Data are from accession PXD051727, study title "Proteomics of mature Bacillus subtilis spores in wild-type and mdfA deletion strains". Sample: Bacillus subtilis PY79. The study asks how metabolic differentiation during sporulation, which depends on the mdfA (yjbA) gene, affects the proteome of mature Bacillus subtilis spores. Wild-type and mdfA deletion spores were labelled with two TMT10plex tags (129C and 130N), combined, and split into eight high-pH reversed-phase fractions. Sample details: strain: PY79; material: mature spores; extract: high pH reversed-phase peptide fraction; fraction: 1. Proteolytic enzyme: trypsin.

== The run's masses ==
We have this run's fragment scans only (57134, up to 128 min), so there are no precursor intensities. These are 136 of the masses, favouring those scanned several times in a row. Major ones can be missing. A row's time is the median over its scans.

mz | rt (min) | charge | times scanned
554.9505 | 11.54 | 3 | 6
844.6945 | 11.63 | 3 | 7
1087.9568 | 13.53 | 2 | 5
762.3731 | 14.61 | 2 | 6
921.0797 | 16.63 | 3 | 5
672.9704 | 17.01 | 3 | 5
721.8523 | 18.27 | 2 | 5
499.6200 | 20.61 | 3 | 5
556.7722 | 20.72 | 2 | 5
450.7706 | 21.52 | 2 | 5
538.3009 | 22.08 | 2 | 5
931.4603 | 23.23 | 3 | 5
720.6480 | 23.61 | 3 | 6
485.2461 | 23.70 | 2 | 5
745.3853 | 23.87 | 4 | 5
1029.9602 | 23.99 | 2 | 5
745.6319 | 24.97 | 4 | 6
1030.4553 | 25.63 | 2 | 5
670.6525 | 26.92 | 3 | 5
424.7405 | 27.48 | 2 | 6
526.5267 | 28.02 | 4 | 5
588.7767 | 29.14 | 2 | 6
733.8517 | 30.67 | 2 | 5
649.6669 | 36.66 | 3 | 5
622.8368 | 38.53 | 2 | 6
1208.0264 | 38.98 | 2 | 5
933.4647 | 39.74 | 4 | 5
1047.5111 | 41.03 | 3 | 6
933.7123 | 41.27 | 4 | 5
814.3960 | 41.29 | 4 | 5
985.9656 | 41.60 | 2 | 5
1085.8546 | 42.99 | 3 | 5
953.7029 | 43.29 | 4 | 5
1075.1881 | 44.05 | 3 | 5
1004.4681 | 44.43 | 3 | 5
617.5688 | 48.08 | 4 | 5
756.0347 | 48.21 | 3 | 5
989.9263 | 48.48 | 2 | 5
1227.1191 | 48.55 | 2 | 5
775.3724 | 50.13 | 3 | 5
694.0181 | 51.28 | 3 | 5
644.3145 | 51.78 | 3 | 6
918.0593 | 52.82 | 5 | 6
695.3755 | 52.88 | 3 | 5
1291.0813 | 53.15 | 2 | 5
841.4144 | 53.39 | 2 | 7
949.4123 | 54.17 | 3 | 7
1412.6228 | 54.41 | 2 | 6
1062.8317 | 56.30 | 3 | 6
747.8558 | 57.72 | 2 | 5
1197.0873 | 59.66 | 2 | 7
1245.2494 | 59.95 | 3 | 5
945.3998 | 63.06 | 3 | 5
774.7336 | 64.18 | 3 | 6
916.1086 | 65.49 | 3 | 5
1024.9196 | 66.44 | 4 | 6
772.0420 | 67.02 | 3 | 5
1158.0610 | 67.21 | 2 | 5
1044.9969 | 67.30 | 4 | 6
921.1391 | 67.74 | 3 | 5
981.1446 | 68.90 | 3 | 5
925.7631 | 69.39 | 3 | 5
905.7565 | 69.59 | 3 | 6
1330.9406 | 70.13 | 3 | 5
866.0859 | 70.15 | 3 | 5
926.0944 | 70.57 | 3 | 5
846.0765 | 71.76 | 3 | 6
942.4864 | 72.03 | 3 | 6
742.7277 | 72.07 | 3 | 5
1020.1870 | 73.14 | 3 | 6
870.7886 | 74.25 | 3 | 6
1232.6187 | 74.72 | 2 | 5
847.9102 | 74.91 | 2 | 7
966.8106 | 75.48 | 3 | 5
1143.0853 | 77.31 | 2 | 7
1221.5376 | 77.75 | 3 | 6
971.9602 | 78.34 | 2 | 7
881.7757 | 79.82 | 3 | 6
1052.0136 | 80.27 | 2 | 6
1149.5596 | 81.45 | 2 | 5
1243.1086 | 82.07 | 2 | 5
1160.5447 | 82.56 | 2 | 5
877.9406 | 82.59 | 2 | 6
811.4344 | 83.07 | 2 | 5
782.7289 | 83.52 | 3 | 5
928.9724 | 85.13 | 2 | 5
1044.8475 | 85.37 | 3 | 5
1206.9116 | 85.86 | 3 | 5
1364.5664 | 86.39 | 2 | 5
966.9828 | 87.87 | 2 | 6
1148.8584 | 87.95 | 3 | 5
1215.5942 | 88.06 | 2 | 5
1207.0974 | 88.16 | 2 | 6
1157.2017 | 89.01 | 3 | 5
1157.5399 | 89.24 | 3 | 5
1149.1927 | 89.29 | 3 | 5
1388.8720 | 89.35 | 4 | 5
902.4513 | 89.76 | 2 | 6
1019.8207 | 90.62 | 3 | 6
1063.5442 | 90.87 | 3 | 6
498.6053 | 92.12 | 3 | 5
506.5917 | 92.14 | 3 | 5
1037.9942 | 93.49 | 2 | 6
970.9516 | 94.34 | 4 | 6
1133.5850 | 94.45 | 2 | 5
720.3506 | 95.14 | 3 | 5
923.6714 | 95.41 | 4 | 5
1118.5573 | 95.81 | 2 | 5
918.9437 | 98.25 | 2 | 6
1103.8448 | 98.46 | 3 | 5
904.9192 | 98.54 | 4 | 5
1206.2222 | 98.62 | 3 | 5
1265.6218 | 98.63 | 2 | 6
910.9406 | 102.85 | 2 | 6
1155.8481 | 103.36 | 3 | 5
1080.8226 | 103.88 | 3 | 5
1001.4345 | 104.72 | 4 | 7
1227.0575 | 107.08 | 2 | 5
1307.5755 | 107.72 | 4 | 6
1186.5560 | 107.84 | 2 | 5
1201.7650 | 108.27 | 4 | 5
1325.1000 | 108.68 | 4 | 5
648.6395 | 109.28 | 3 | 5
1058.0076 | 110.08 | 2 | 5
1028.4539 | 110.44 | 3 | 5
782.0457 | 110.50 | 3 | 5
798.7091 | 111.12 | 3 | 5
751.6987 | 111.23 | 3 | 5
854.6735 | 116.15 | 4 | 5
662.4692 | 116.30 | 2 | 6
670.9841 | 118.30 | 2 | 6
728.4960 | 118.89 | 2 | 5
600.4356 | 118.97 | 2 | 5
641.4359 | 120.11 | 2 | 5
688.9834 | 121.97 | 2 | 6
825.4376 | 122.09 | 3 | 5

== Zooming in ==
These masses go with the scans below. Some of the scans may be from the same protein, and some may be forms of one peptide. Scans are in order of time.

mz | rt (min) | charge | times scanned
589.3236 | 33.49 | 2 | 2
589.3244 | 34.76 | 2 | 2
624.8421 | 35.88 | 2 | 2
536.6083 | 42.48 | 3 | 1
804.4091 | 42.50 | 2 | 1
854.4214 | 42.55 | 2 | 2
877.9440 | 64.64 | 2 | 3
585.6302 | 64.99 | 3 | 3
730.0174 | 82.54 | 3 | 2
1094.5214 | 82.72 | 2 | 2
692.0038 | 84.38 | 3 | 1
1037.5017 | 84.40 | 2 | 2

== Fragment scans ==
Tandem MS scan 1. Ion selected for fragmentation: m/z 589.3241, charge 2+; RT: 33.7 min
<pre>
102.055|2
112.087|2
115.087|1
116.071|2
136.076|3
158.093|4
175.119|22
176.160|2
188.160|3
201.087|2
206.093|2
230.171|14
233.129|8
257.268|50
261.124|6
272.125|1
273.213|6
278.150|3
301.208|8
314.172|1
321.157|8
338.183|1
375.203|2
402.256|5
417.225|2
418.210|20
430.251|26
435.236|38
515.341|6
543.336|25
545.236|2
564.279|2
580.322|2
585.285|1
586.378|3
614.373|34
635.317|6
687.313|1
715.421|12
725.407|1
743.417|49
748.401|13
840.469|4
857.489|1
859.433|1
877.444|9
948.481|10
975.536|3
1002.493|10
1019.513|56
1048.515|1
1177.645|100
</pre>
Peptide call: (+229.16)-AEIAEPYR (prob. 0.99)
Source protein: Uncharacterized protein YqfX (yqfX, P54481)
Marked peaks:
1177.645,parent
743.417,b5
435.236,y3
614.373,b4
430.251,b2
543.336,b3
175.119,y1
418.210,y3-17
230.171,intact tag
748.401,y6
715.421,a5
877.444,y7
233.129,int PY-28
321.157,y2-17
301.208,b1
261.124,int PY
635.317,y5
515.341,a3
273.213,a1
402.256,a2
158.093,y1-17
840.469,b6
136.076,imm. Y
586.378,a4
102.055,imm. E
564.279,y4
580.322,parent-18^2+
201.087,int AE
112.087,imm. R-17
417.225,y3-18
314.172,int EIA
338.183,y2
859.433,y7-18
725.407,b5-18

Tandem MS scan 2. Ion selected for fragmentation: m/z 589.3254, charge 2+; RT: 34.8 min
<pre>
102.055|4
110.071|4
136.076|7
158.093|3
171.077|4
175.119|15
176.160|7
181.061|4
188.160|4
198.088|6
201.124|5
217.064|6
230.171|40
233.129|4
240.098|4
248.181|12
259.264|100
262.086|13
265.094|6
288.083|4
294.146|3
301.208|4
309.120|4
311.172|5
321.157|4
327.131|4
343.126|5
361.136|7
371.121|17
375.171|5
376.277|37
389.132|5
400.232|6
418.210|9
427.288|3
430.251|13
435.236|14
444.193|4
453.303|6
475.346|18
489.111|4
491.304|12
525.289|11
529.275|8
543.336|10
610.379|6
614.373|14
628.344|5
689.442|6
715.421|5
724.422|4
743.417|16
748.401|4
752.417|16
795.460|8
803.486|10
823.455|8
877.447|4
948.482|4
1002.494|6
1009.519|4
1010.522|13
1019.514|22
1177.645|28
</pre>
Same precursor as scan 1. The peaks in common include scan 1's b2, b3, b4, b5, y1, y3, y6 and y7.
Peptide call: (+229.16)-AEIAEPYR (prob. 0.99)
Source protein: Uncharacterized protein YqfX (yqfX, P54481)
Marked peaks:
230.171,intact tag
1177.645,parent
743.417,b5
175.119,y1
614.373,b4
435.236,y3
430.251,b2
543.336,b3
418.210,y3-17
136.076,imm. Y
715.421,a5
748.401,y6
321.157,y2-17
102.055,imm. E
877.447,y7
301.208,b1
158.093,y1-17

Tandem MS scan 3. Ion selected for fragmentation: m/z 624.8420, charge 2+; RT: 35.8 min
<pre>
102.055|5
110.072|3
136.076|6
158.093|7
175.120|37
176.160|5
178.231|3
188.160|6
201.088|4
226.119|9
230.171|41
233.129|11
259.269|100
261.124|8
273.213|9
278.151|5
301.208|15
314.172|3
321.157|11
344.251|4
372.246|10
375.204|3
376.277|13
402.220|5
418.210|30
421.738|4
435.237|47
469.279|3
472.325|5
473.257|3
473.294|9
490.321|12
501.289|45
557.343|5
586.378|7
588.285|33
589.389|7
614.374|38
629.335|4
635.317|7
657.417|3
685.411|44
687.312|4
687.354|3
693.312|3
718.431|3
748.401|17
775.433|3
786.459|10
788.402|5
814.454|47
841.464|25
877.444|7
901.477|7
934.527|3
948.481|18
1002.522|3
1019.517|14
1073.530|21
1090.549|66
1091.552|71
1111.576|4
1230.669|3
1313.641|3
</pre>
Against scan 2, the neutral mass is about 71.03 Da heavier. The peaks in common include scan 2's b1, y1, y3, y6 and y7. Moved by the same mass: that scan's b2 to 501.289 (b3 here), b3 to 614.374 (b4 here), b4 to 685.411 (b5 here), b5 to 814.454 (b6 here).
Peptide call: (+229.16)-AAEIAEPYR (prob. 0.99)
Source protein: Uncharacterized protein YqfX (yqfX, P54481)
Marked peaks:
435.237,y3
814.454,b6
501.289,b3
685.411,b5
230.171,intact tag
614.374,b4
175.120,y1
418.210,y3-17
948.481,y8
748.401,y6
301.208,b1
321.157,y2-17
233.129,int PY-28
372.246,b2
786.459,a6
473.294,a3
273.213,a1
261.124,int PY
158.093,y1-17
635.317,y5
877.444,y7
586.378,a4
136.076,imm. Y
102.055,imm. E
201.088,int AE
344.251,a2
657.417,a5
314.172,int AEI

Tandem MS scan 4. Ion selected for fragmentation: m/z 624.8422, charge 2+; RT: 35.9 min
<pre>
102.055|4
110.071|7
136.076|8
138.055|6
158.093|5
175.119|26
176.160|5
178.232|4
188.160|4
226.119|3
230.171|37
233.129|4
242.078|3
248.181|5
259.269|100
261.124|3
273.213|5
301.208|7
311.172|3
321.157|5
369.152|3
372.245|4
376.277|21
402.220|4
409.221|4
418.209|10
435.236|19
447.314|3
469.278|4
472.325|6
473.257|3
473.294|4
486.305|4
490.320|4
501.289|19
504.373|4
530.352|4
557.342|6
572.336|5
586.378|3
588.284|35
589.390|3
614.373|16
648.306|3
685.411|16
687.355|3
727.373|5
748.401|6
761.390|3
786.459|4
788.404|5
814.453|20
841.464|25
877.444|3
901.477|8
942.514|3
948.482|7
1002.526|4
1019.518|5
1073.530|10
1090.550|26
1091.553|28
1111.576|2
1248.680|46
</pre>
The same precursor as scan 3 and at about the same time. Recurring here: that scan's b4, b5, b6, y1, y3, y6, y7 and y8.
Peptide call: (+229.16)-AAEIAEPYR (prob. 0.99)
Source protein: Uncharacterized protein YqfX (yqfX, P54481)
Marked peaks:
1248.680,parent
230.171,intact tag
175.119,y1
814.453,b6
435.236,y3
501.289,b3
614.373,b4
685.411,b5
418.209,y3-17
136.076,imm. Y
948.482,y8
301.208,b1
748.401,y6
158.093,y1-17
321.157,y2-17
273.213,a1
786.459,a6
473.294,a3
102.055,imm. E
372.245,b2
877.444,y7
586.378,a4

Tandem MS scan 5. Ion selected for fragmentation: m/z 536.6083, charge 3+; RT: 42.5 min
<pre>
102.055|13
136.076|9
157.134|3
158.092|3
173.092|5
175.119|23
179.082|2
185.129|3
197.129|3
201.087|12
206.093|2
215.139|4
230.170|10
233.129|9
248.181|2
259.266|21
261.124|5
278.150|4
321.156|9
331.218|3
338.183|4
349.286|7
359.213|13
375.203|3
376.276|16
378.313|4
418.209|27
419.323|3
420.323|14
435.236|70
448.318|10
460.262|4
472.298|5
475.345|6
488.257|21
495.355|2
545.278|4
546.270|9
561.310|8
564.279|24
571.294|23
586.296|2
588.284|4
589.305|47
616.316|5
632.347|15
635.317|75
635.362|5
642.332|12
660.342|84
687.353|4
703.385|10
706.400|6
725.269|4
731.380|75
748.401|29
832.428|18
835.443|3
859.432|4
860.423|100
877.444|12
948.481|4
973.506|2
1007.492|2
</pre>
Relative to scan 4, this peptide measures about 359.13 Da heavier. The peaks in common include scan 4's y1, y3, y6, y7 and y8. Moved by the same mass: scan 4's b1 to 660.342 (b4 here), b2 to 731.380 (b5 here), b3 to 860.423 (b6 here), b4 to 973.506 (b7 here).
Peptide call: (+229.16)-EETAAEIAEPYR (prob. 0.99)
Source protein: Uncharacterized protein YqfX (yqfX, P54481)
Marked peaks:
860.423,b6
660.342,b4
635.317,y5
731.380,b5
435.236,y3
589.305,b3
748.401,y6
418.209,y3-17
564.279,y4
571.294,b3-18
175.119,y1
488.257,b2
832.428,a6
632.347,a4
102.055,imm. E
359.213,b1
201.087,int AE
877.444,y7
642.332,b4-18
230.170,intact tag
703.385,a5
546.270,y4-18
233.129,int PY-28
321.156,y2-17
136.076,imm. Y
561.310,a3
261.124,int PY
173.092,int TA
460.262,a2
948.481,y8
859.432,y7-18
338.183,y2
158.092,y1-17
185.129,int IA
331.218,a1
157.134,int IA-28
973.506,b7

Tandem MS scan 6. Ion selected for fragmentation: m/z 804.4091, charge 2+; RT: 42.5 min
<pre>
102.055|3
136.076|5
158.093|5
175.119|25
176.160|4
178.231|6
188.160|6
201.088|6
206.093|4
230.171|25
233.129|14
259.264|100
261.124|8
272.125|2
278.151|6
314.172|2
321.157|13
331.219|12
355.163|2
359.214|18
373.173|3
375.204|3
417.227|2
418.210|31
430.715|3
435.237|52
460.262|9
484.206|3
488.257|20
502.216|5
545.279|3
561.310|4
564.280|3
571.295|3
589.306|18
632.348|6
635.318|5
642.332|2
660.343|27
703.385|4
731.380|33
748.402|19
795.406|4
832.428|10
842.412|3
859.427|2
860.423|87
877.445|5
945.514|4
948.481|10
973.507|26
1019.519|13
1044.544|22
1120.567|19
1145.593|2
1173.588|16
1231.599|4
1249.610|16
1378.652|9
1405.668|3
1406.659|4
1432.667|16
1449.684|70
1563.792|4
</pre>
Same neutral mass as scan 5, at another charge and at about the same time. The peaks in common include that scan's b7, y1, y3, y4, y5, y6, y7 and y8.
Peptide call: (+229.16)-EETAAEIAEPYR (prob. 0.99)
Source protein: Uncharacterized protein YqfX (yqfX, P54481)
Marked peaks:
860.423,b6
435.237,y3
731.380,b5
418.210,y3-17
660.343,b4
973.507,b7
230.171,intact tag
175.119,y1
1044.544,b8
488.257,b2
748.402,y6
1120.567,y10
359.214,b1
589.306,b3
1249.610,y11
1173.588,b9
233.129,int PY-28
321.157,y2-17
1019.519,y9
331.219,a1
948.481,y8
832.428,a6
460.262,a2
261.124,int PY
201.088,int AE
632.348,a4
136.076,imm. Y
635.318,y5
877.445,y7
158.093,y1-17
561.310,a3
1231.599,y11-18
795.406,parent-18^2+
703.385,a5
945.514,a7
373.173,int ETAA
102.055,imm. E
564.280,y4
430.715,y7-17^2+
571.295,b3-18
842.412,b6-18
1145.593,a9
272.125,int AAE
314.172,int AEI
642.332,b4-18
859.427,y7-18
417.227,y3-18

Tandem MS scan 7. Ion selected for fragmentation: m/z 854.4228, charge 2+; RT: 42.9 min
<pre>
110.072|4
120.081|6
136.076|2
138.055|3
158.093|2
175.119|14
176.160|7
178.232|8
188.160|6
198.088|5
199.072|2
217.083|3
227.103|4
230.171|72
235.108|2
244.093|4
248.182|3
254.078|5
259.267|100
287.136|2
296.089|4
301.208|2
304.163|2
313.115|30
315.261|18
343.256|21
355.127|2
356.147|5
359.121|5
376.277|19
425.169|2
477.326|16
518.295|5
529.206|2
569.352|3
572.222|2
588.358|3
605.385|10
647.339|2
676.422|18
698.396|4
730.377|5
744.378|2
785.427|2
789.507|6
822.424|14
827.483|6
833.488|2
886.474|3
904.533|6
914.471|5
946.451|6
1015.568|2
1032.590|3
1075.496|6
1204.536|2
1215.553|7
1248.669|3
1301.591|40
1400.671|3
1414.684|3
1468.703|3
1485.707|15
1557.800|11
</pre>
Peptide call: (+229.16)-LPEESEM(+15.99)ETLER (prob. 0.90)
Source protein: Citrate/2-methylcitrate synthase (mmgD, P45858)
Marked peaks:
230.171,intact tag
1301.591,y11-64
343.256,b1
315.261,a1
822.424,parent-64^2+
175.119,y1
1075.496,y9-64
946.451,y8-64
914.471,b6
730.377,y6-64
518.295,y4
698.396,b4
569.352,b3
886.474,a6
158.093,y1-17
1204.536,y10-64
785.427,b5
647.339,y5
304.163,y2
287.136,y2-17

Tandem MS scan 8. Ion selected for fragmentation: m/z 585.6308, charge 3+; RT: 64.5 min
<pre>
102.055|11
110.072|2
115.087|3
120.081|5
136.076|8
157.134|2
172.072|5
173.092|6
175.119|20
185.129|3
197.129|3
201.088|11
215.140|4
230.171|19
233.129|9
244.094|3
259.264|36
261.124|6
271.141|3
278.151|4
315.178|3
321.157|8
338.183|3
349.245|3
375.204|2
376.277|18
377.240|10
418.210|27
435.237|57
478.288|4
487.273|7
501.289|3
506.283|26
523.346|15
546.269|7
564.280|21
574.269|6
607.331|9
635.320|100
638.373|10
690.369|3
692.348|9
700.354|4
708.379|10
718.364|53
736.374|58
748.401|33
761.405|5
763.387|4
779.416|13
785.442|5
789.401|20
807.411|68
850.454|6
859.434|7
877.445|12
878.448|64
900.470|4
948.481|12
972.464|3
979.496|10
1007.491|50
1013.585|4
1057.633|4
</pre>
Compared with scan 6, the neutral mass is about 147.07 Da heavier. Recurring here: scan 6's y1, y3, y4, y6, y7 and y8. Shifted by that mass: that scan's b1 to 506.283 (b2 here), b2 to 635.320 (b3 here), b3 to 736.374 (b4 here), b4 to 807.411 (b5 here), b5 to 878.448 (b6 here).
Peptide call: (+229.16)-FEETAAEIAEPYR (prob. 0.99)
Source protein: Uncharacterized protein YqfX (yqfX, P54481)
Marked peaks:
635.320,b3
807.411,b5
878.448,b6
736.374,b4
435.237,y3
718.364,b4-18
1007.491,b7
748.401,y6
418.210,y3-17
506.283,b2
564.280,y4
789.401,b5-18
175.119,y1
230.171,intact tag
779.416,a5
877.445,y7
948.481,y8
102.055,imm. E
201.088,int AE
708.379,a4
377.240,b1
979.496,a7
233.129,int PY-28
607.331,a3
136.076,imm. Y
321.157,y2-17
546.269,y4-18
859.434,y7-18
850.454,a6
261.124,int PY
173.092,int TA
120.081,imm. F
478.288,a2
349.245,a1
185.129,int IA
338.183,y2
157.134,int IA-28

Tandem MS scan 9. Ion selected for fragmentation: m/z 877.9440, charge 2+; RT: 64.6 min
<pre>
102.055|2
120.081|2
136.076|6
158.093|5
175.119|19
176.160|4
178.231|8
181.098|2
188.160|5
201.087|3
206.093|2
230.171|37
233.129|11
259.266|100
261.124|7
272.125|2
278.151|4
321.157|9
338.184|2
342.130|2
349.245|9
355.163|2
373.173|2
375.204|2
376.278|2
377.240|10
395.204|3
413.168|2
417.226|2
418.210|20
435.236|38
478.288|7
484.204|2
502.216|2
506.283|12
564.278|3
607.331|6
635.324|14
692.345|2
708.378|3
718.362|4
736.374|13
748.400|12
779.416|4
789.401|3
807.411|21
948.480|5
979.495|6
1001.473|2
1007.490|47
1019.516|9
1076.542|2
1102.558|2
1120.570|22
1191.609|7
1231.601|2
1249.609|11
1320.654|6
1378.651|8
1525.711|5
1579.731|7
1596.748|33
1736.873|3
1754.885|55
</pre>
The same neutral mass as scan 8, at another charge and at about the same time. Shared peaks include scan 8's b5, b7, y1, y2, y3, y4, y6 and y8.
Peptide call: (+229.16)-FEETAAEIAEPYR (prob. 0.99)
Source protein: Uncharacterized protein YqfX (yqfX, P54481)
Marked peaks:
1754.885,parent
1007.490,b7
435.236,y3
230.171,intact tag
1120.570,b8
807.411,b5
418.210,y3-17
175.119,y1
635.324,b3
736.374,b4
748.400,y6
506.283,b2
233.129,int PY-28
1249.609,y11
377.240,b1
349.245,a1
1019.516,y9
321.157,y2-17
1378.651,y12
478.288,a2
1191.609,b9
261.124,int PY
979.495,a7
607.331,a3
136.076,imm. Y
1320.654,b10
948.480,y8
158.093,y1-17
718.362,b4-18
779.416,a5
708.378,a4
201.087,int AE
564.278,y4
789.401,b5-18
102.055,imm. E
1231.601,y11-18
417.226,y3-18
373.173,int ETAA
338.184,y2
1102.558,b8-18
120.081,imm. F
272.125,int AAE

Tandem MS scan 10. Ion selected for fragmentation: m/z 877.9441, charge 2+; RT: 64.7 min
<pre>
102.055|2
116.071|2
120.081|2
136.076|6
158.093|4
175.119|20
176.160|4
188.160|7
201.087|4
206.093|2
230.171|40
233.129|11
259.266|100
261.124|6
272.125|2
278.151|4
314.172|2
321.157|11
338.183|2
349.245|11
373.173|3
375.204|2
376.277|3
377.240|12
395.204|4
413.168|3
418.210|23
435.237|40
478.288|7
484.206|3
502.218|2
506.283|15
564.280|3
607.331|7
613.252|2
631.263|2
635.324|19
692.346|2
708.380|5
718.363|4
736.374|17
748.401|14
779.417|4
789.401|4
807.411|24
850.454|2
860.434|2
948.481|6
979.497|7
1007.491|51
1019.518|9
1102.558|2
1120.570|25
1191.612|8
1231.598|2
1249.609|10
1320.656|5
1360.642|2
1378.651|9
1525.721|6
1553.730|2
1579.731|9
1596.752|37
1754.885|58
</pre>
Same precursor as scan 9 and at about the same time. Recurring here: that scan's y2, y3, y4, y6, y8, y9, y11 and y12.
Peptide call: (+229.16)-FEETAAEIAEPYR (prob. 0.99)
Source protein: Uncharacterized protein YqfX (yqfX, P54481)
Marked peaks:
1754.885,parent
1007.491,b7
230.171,intact tag
435.237,y3
1120.570,b8
807.411,b5
418.210,y3-17
175.119,y1
635.324,b3
736.374,b4
506.283,b2
748.401,y6
377.240,b1
233.129,int PY-28
349.245,a1
321.157,y2-17
1249.609,y11
1378.651,y12
1019.518,y9
1191.612,b9
478.288,a2
607.331,a3
979.497,a7
261.124,int PY
948.481,y8
136.076,imm. Y
1320.656,b10
708.380,a4
718.363,b4-18
779.417,a5
158.093,y1-17
201.087,int AE
789.401,b5-18
373.173,int ETAA
564.280,y4
1231.598,y11-18
272.125,int AAE
102.055,imm. E
1360.642,y12-18
338.183,y2
1102.558,b8-18
314.172,int AEI
860.434,b6-18
120.081,imm. F

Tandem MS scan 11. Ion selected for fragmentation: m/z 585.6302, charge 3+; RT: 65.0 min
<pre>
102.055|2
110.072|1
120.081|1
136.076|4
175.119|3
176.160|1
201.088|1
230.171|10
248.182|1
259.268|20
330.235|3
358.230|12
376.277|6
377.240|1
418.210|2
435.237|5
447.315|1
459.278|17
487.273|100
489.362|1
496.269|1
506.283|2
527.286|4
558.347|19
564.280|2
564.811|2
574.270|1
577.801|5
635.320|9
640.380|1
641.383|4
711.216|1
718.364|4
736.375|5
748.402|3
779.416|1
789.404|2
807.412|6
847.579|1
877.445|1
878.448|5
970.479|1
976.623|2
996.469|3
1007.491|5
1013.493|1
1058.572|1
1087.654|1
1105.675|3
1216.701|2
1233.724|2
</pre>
Same precursor as scan 8. The peaks in common include that scan's b5, b6, b7, y1, y3, y4, y6 and y7.
Peptide call: (+229.16)-FEETAAEIAEPYR (prob. 0.99)
Source protein: Uncharacterized protein YqfX (yqfX, P54481)
Marked peaks:
230.171,intact tag
635.320,b3
807.412,b5
878.448,b6
736.375,b4
435.237,y3
1007.491,b7
718.364,b4-18
136.076,imm. Y
748.402,y6
175.119,y1
418.210,y3-17
506.283,b2
789.404,b5-18
102.055,imm. E
564.280,y4
120.081,imm. F
779.416,a5
877.445,y7
377.240,b1

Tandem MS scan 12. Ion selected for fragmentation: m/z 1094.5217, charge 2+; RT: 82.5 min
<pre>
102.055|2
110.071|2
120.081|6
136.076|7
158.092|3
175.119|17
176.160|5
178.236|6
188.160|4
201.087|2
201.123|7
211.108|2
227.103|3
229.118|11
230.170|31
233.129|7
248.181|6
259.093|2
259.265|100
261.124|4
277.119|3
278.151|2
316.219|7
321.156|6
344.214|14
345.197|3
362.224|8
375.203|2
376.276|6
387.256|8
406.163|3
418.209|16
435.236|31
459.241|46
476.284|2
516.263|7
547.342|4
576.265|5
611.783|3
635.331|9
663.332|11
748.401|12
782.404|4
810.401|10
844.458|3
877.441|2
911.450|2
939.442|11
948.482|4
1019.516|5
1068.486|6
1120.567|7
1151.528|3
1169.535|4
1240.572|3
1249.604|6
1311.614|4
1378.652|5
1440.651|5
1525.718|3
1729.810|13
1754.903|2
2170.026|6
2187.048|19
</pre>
Against scan 10, the neutral mass is about 433.16 Da heavier. The peaks in common include scan 10's y1, y3, y6, y8, y9, y11 and y12. Shifted by that mass: that scan's b1 to 810.401 (b5 here), b2 to 939.442 (b6 here), b3 to 1068.486 (b7 here), b4 to 1169.535 (b8 here), b5 to 1240.572 (b9 here).
Peptide call: (+229.16)-NDGFFEETAAEIAEPYR (prob. 0.99)
Source protein: Uncharacterized protein YqfX (yqfX, P54481)
Marked peaks:
459.241,b2
435.236,y3
230.170,intact tag
175.119,y1
418.209,y3-17
344.214,b1
1729.810,y15
748.401,y6
939.442,b6
663.332,b4
810.401,b5
516.263,b3
233.129,int PY-28
316.219,a1
1120.567,y10
136.076,imm. Y
1249.604,y11
321.156,y2-17
120.081,imm. F
1068.486,b7
1378.652,y12
1019.516,y9
1440.651,b11
782.404,a5
261.124,int PY
948.482,y8
1311.614,b10
1169.535,b8
158.092,y1-17
1525.718,y13
1240.572,b9
406.163,int FEE
227.103,int EP
277.119,int FE
1151.528,b8-18
201.087,int AE
259.093,int EE
877.441,y7
102.055,imm. E
911.450,a6

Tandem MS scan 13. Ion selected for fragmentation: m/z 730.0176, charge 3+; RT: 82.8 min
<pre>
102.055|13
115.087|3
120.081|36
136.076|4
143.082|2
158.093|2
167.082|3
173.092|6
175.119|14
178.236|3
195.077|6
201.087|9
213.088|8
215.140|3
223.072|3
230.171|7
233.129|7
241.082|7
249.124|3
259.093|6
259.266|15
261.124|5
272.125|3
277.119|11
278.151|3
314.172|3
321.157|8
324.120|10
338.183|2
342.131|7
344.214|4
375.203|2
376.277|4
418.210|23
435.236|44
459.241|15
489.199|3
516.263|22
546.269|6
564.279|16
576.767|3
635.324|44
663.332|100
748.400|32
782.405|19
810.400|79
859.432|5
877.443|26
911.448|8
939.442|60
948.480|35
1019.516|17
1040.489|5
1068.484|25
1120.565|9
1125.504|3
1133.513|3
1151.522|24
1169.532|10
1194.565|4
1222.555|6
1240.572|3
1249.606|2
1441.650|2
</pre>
Same neutral mass as scan 12, in a different charge state and at about the same time. Recurring here: scan 12's y1, y3, y6, y7, y8, y9, y10 and y11.
Peptide call: (+229.16)-NDGFFEETAAEIAEPYR (prob. 0.99)
Source protein: Uncharacterized protein YqfX (yqfX, P54481)
Marked peaks:
663.332,b4
810.400,b5
939.442,b6
435.236,y3
120.081,imm. F
948.480,y8
748.400,y6
877.443,y7
1068.484,b7
1151.522,b8-18
418.210,y3-17
516.263,b3
782.405,a5
1019.516,y9
564.279,y4
459.241,b2
175.119,y1
102.055,imm. E
277.119,int FE
1169.532,b8
1120.565,y10
201.087,int AE
911.448,a6
321.157,y2-17
241.082,int EE-18
230.171,intact tag
233.129,int PY-28
173.092,int TA
1222.555,b9-18
259.093,int EE
546.269,y4-18
1040.489,a7
261.124,int PY
859.432,y7-18
136.076,imm. Y
344.214,b1
314.172,int AEI
1240.572,b9
249.124,int FE-28
115.087,int AA-28
272.125,int AAE
1249.606,y11
338.183,y2
158.093,y1-17
143.082,int AA

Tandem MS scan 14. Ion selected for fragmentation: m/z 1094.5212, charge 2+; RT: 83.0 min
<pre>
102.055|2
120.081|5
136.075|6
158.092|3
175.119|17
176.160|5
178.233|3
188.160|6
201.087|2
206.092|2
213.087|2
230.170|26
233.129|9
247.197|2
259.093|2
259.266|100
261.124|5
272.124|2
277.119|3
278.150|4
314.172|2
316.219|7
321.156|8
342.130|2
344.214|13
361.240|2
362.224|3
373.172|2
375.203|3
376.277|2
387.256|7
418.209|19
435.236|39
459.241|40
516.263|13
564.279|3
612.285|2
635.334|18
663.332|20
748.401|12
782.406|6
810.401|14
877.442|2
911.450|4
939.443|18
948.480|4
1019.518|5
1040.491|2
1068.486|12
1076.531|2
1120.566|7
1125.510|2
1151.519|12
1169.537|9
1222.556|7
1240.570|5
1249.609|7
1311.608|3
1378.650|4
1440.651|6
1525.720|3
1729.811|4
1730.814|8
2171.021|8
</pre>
The same precursor as scan 12. The peaks in common include scan 12's y7, y8, y9, y10, y11, y12, y13 and y15.
Peptide call: (+229.16)-NDGFFEETAAEIAEPYR (prob. 0.99)
Source protein: Uncharacterized protein YqfX (yqfX, P54481)
Marked peaks:
459.241,b2
435.236,y3
230.170,intact tag
663.332,b4
418.209,y3-17
635.334,a4
939.443,b6
175.119,y1
810.401,b5
344.214,b1
516.263,b3
1068.486,b7
748.401,y6
1151.519,b8-18
1169.537,b8
233.129,int PY-28
321.156,y2-17
1730.814,y15 isotope
1120.566,y10
1222.556,b9-18
316.219,a1
1249.609,y11
782.406,a5
1440.651,b11
136.075,imm. Y
1019.518,y9
120.081,imm. F
261.124,int PY
1240.570,b9
948.480,y8
1729.811,y15
1378.650,y12
911.450,a6
1311.608,b10
1525.720,y13
277.119,int FE
158.092,y1-17
564.279,y4
877.442,y7
201.087,int AE
1040.491,a7
314.172,int AEI
373.172,int ETAA
102.055,imm. E
272.124,int AAE
259.093,int EE

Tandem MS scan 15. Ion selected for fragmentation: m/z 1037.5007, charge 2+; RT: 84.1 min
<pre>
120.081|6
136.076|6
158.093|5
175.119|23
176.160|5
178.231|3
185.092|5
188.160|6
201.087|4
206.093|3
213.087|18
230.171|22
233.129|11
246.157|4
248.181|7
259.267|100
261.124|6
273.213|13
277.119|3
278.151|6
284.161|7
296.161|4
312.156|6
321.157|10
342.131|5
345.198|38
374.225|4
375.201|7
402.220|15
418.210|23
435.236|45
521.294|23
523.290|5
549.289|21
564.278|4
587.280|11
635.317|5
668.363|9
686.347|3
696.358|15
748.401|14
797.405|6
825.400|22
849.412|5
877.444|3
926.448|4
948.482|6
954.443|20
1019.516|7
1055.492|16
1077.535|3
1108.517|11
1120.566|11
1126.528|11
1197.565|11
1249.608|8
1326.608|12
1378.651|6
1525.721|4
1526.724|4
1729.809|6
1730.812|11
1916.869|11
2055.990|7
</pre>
Against scan 14, this peptide measures about 114.04 Da lighter. The peaks in common include scan 14's y7, y8, y9, y10, y11, y12, y13 and y15. Shifted by that mass: scan 14's b2 to 345.198 (b1 here), b3 to 402.220 (b2 here), b4 to 549.289 (b3 here), b5 to 696.358 (b4 here), b6 to 825.400 (b5 here).
Peptide call: (+229.16)-DGFFEETAAEIAEPYR (prob. 0.99)
Source protein: Uncharacterized protein YqfX (yqfX, P54481)
Marked peaks:
435.236,y3
345.198,b1
418.210,y3-17
175.119,y1
521.294,a3
230.171,intact tag
825.400,b5
549.289,b3
954.443,b6
1055.492,b7
696.358,b4
402.220,b2
748.401,y6
1326.608,b10
1730.812,y15 isotope
1120.566,y10
1108.517,b8-18
1197.565,b9
233.129,int PY-28
1126.528,b8
321.157,y2-17
668.363,a4
1249.608,y11
1019.516,y9
120.081,imm. F
797.405,a5
261.124,int PY
136.076,imm. Y
1729.809,y15
1378.651,y12
948.482,y8
158.093,y1-17
635.317,y5
926.448,a6
201.087,int AE
564.278,y4
374.225,a2
1526.724,y13 isotope
1525.721,y13
877.444,y7
277.119,int FE

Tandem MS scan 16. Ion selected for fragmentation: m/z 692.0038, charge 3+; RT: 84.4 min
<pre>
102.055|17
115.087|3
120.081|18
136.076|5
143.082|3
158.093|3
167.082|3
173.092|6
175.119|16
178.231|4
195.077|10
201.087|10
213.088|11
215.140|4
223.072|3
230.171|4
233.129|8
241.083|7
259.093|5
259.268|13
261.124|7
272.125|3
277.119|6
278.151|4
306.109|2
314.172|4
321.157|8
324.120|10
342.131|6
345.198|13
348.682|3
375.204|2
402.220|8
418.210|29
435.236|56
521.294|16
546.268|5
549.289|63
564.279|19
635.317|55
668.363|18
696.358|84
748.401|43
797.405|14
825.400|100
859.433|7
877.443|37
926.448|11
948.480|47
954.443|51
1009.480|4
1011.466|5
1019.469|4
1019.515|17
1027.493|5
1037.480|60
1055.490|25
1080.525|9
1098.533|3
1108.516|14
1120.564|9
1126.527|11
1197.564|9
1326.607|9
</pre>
The same neutral mass as scan 15, in a different charge state and at about the same time. Shared peaks include scan 15's y3, y4, y5, y6, y7, y8, y9 and y10.
Peptide call: (+229.16)-DGFFEETAAEIAEPYR (prob. 0.99)
Source protein: Uncharacterized protein YqfX (yqfX, P54481)
Marked peaks:
825.400,b5
696.358,b4
549.289,b3
1037.480,b7-18
435.236,y3
635.317,y5
954.443,b6
948.480,y8
748.401,y6
877.443,y7
418.210,y3-17
1055.490,b7
564.279,y4
668.363,a4
120.081,imm. F
1019.515,y9
102.055,imm. E
521.294,a3
175.119,y1
797.405,a5
1108.516,b8-18
345.198,b1
926.448,a6
1126.527,b8
201.087,int AE
1120.564,y10
1197.564,b9
1326.607,b10
321.157,y2-17
402.220,b2
233.129,int PY-28
859.433,y7-18
241.083,int EE-18
261.124,int PY
173.092,int TA
277.119,int FE
546.268,y4-18
259.093,int EE
136.076,imm. Y
1027.493,a7
230.171,intact tag
314.172,int AEI
158.093,y1-17
115.087,int AA-28
143.082,int AA
272.125,int AAE
1098.533,a8

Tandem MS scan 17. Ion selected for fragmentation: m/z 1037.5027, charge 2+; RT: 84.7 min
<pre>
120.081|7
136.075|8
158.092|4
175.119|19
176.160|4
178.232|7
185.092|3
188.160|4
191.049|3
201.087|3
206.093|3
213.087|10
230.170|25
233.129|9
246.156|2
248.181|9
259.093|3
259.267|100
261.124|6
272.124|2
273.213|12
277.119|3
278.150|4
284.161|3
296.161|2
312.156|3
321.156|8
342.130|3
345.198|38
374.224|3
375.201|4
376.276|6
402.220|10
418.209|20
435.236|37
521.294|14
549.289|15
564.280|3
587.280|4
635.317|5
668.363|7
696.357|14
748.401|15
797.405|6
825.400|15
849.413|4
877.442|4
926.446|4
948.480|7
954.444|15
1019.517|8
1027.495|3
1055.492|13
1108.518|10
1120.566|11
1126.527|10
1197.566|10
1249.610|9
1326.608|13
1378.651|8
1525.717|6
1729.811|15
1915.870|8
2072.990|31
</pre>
The same neutral mass as scan 16, in a different charge state and at about the same time. Shared peaks include that scan's y3, y4, y5, y6, y7, y8, y9 and y10.
Peptide call: (+229.16)-DGFFEETAAEIAEPYR (prob. 0.99)
Source protein: Uncharacterized protein YqfX (yqfX, P54481)
Marked peaks:
345.198,b1
435.236,y3
230.170,intact tag
418.209,y3-17
175.119,y1
825.400,b5
748.401,y6
1729.811,y15
549.289,b3
954.444,b6
521.294,a3
696.357,b4
1326.608,b10
1055.492,b7
1120.566,y10
1108.518,b8-18
1126.527,b8
402.220,b2
1197.566,b9
1249.610,y11
233.129,int PY-28
1378.651,y12
321.156,y2-17
1019.517,y9
136.075,imm. Y
120.081,imm. F
668.363,a4
948.480,y8
797.405,a5
261.124,int PY
1525.717,y13
635.317,y5
158.092,y1-17
877.442,y7
926.446,a6
277.119,int FE
201.087,int AE
564.280,y4
1027.495,a7
374.224,a2
259.093,int EE
272.124,int AAE

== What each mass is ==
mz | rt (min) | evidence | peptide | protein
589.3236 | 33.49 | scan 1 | (+229.16)-AEIAEPYR | yqfX
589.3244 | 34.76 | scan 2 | (+229.16)-AEIAEPYR | yqfX
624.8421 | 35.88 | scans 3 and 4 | (+229.16)-AAEIAEPYR | yqfX
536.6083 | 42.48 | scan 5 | (+229.16)-EETAAEIAEPYR | yqfX
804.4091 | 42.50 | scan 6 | (+229.16)-EETAAEIAEPYR | yqfX
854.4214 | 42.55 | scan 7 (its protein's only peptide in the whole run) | (+229.16)-LPEESEM(+15.99)ETLER | mmgD (rests on one peptide)
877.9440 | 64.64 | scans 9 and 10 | (+229.16)-FEETAAEIAEPYR | yqfX
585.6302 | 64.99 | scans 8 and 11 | (+229.16)-FEETAAEIAEPYR | yqfX
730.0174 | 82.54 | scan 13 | (+229.16)-NDGFFEETAAEIAEPYR | yqfX
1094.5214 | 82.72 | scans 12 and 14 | (+229.16)-NDGFFEETAAEIAEPYR | yqfX
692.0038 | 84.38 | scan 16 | (+229.16)-DGFFEETAAEIAEPYR | yqfX
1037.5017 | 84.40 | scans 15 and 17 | (+229.16)-DGFFEETAAEIAEPYR | yqfX

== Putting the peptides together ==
- Scans 1, 2, 3, 4, 5, 6, 8, 9, 10, 11, 12, 13, 14, 15, 16 and 17: 6 peptides of Uncharacterized protein YqfX (yqfX, P54481). These scans cover residues 30-46 of its 129 residues.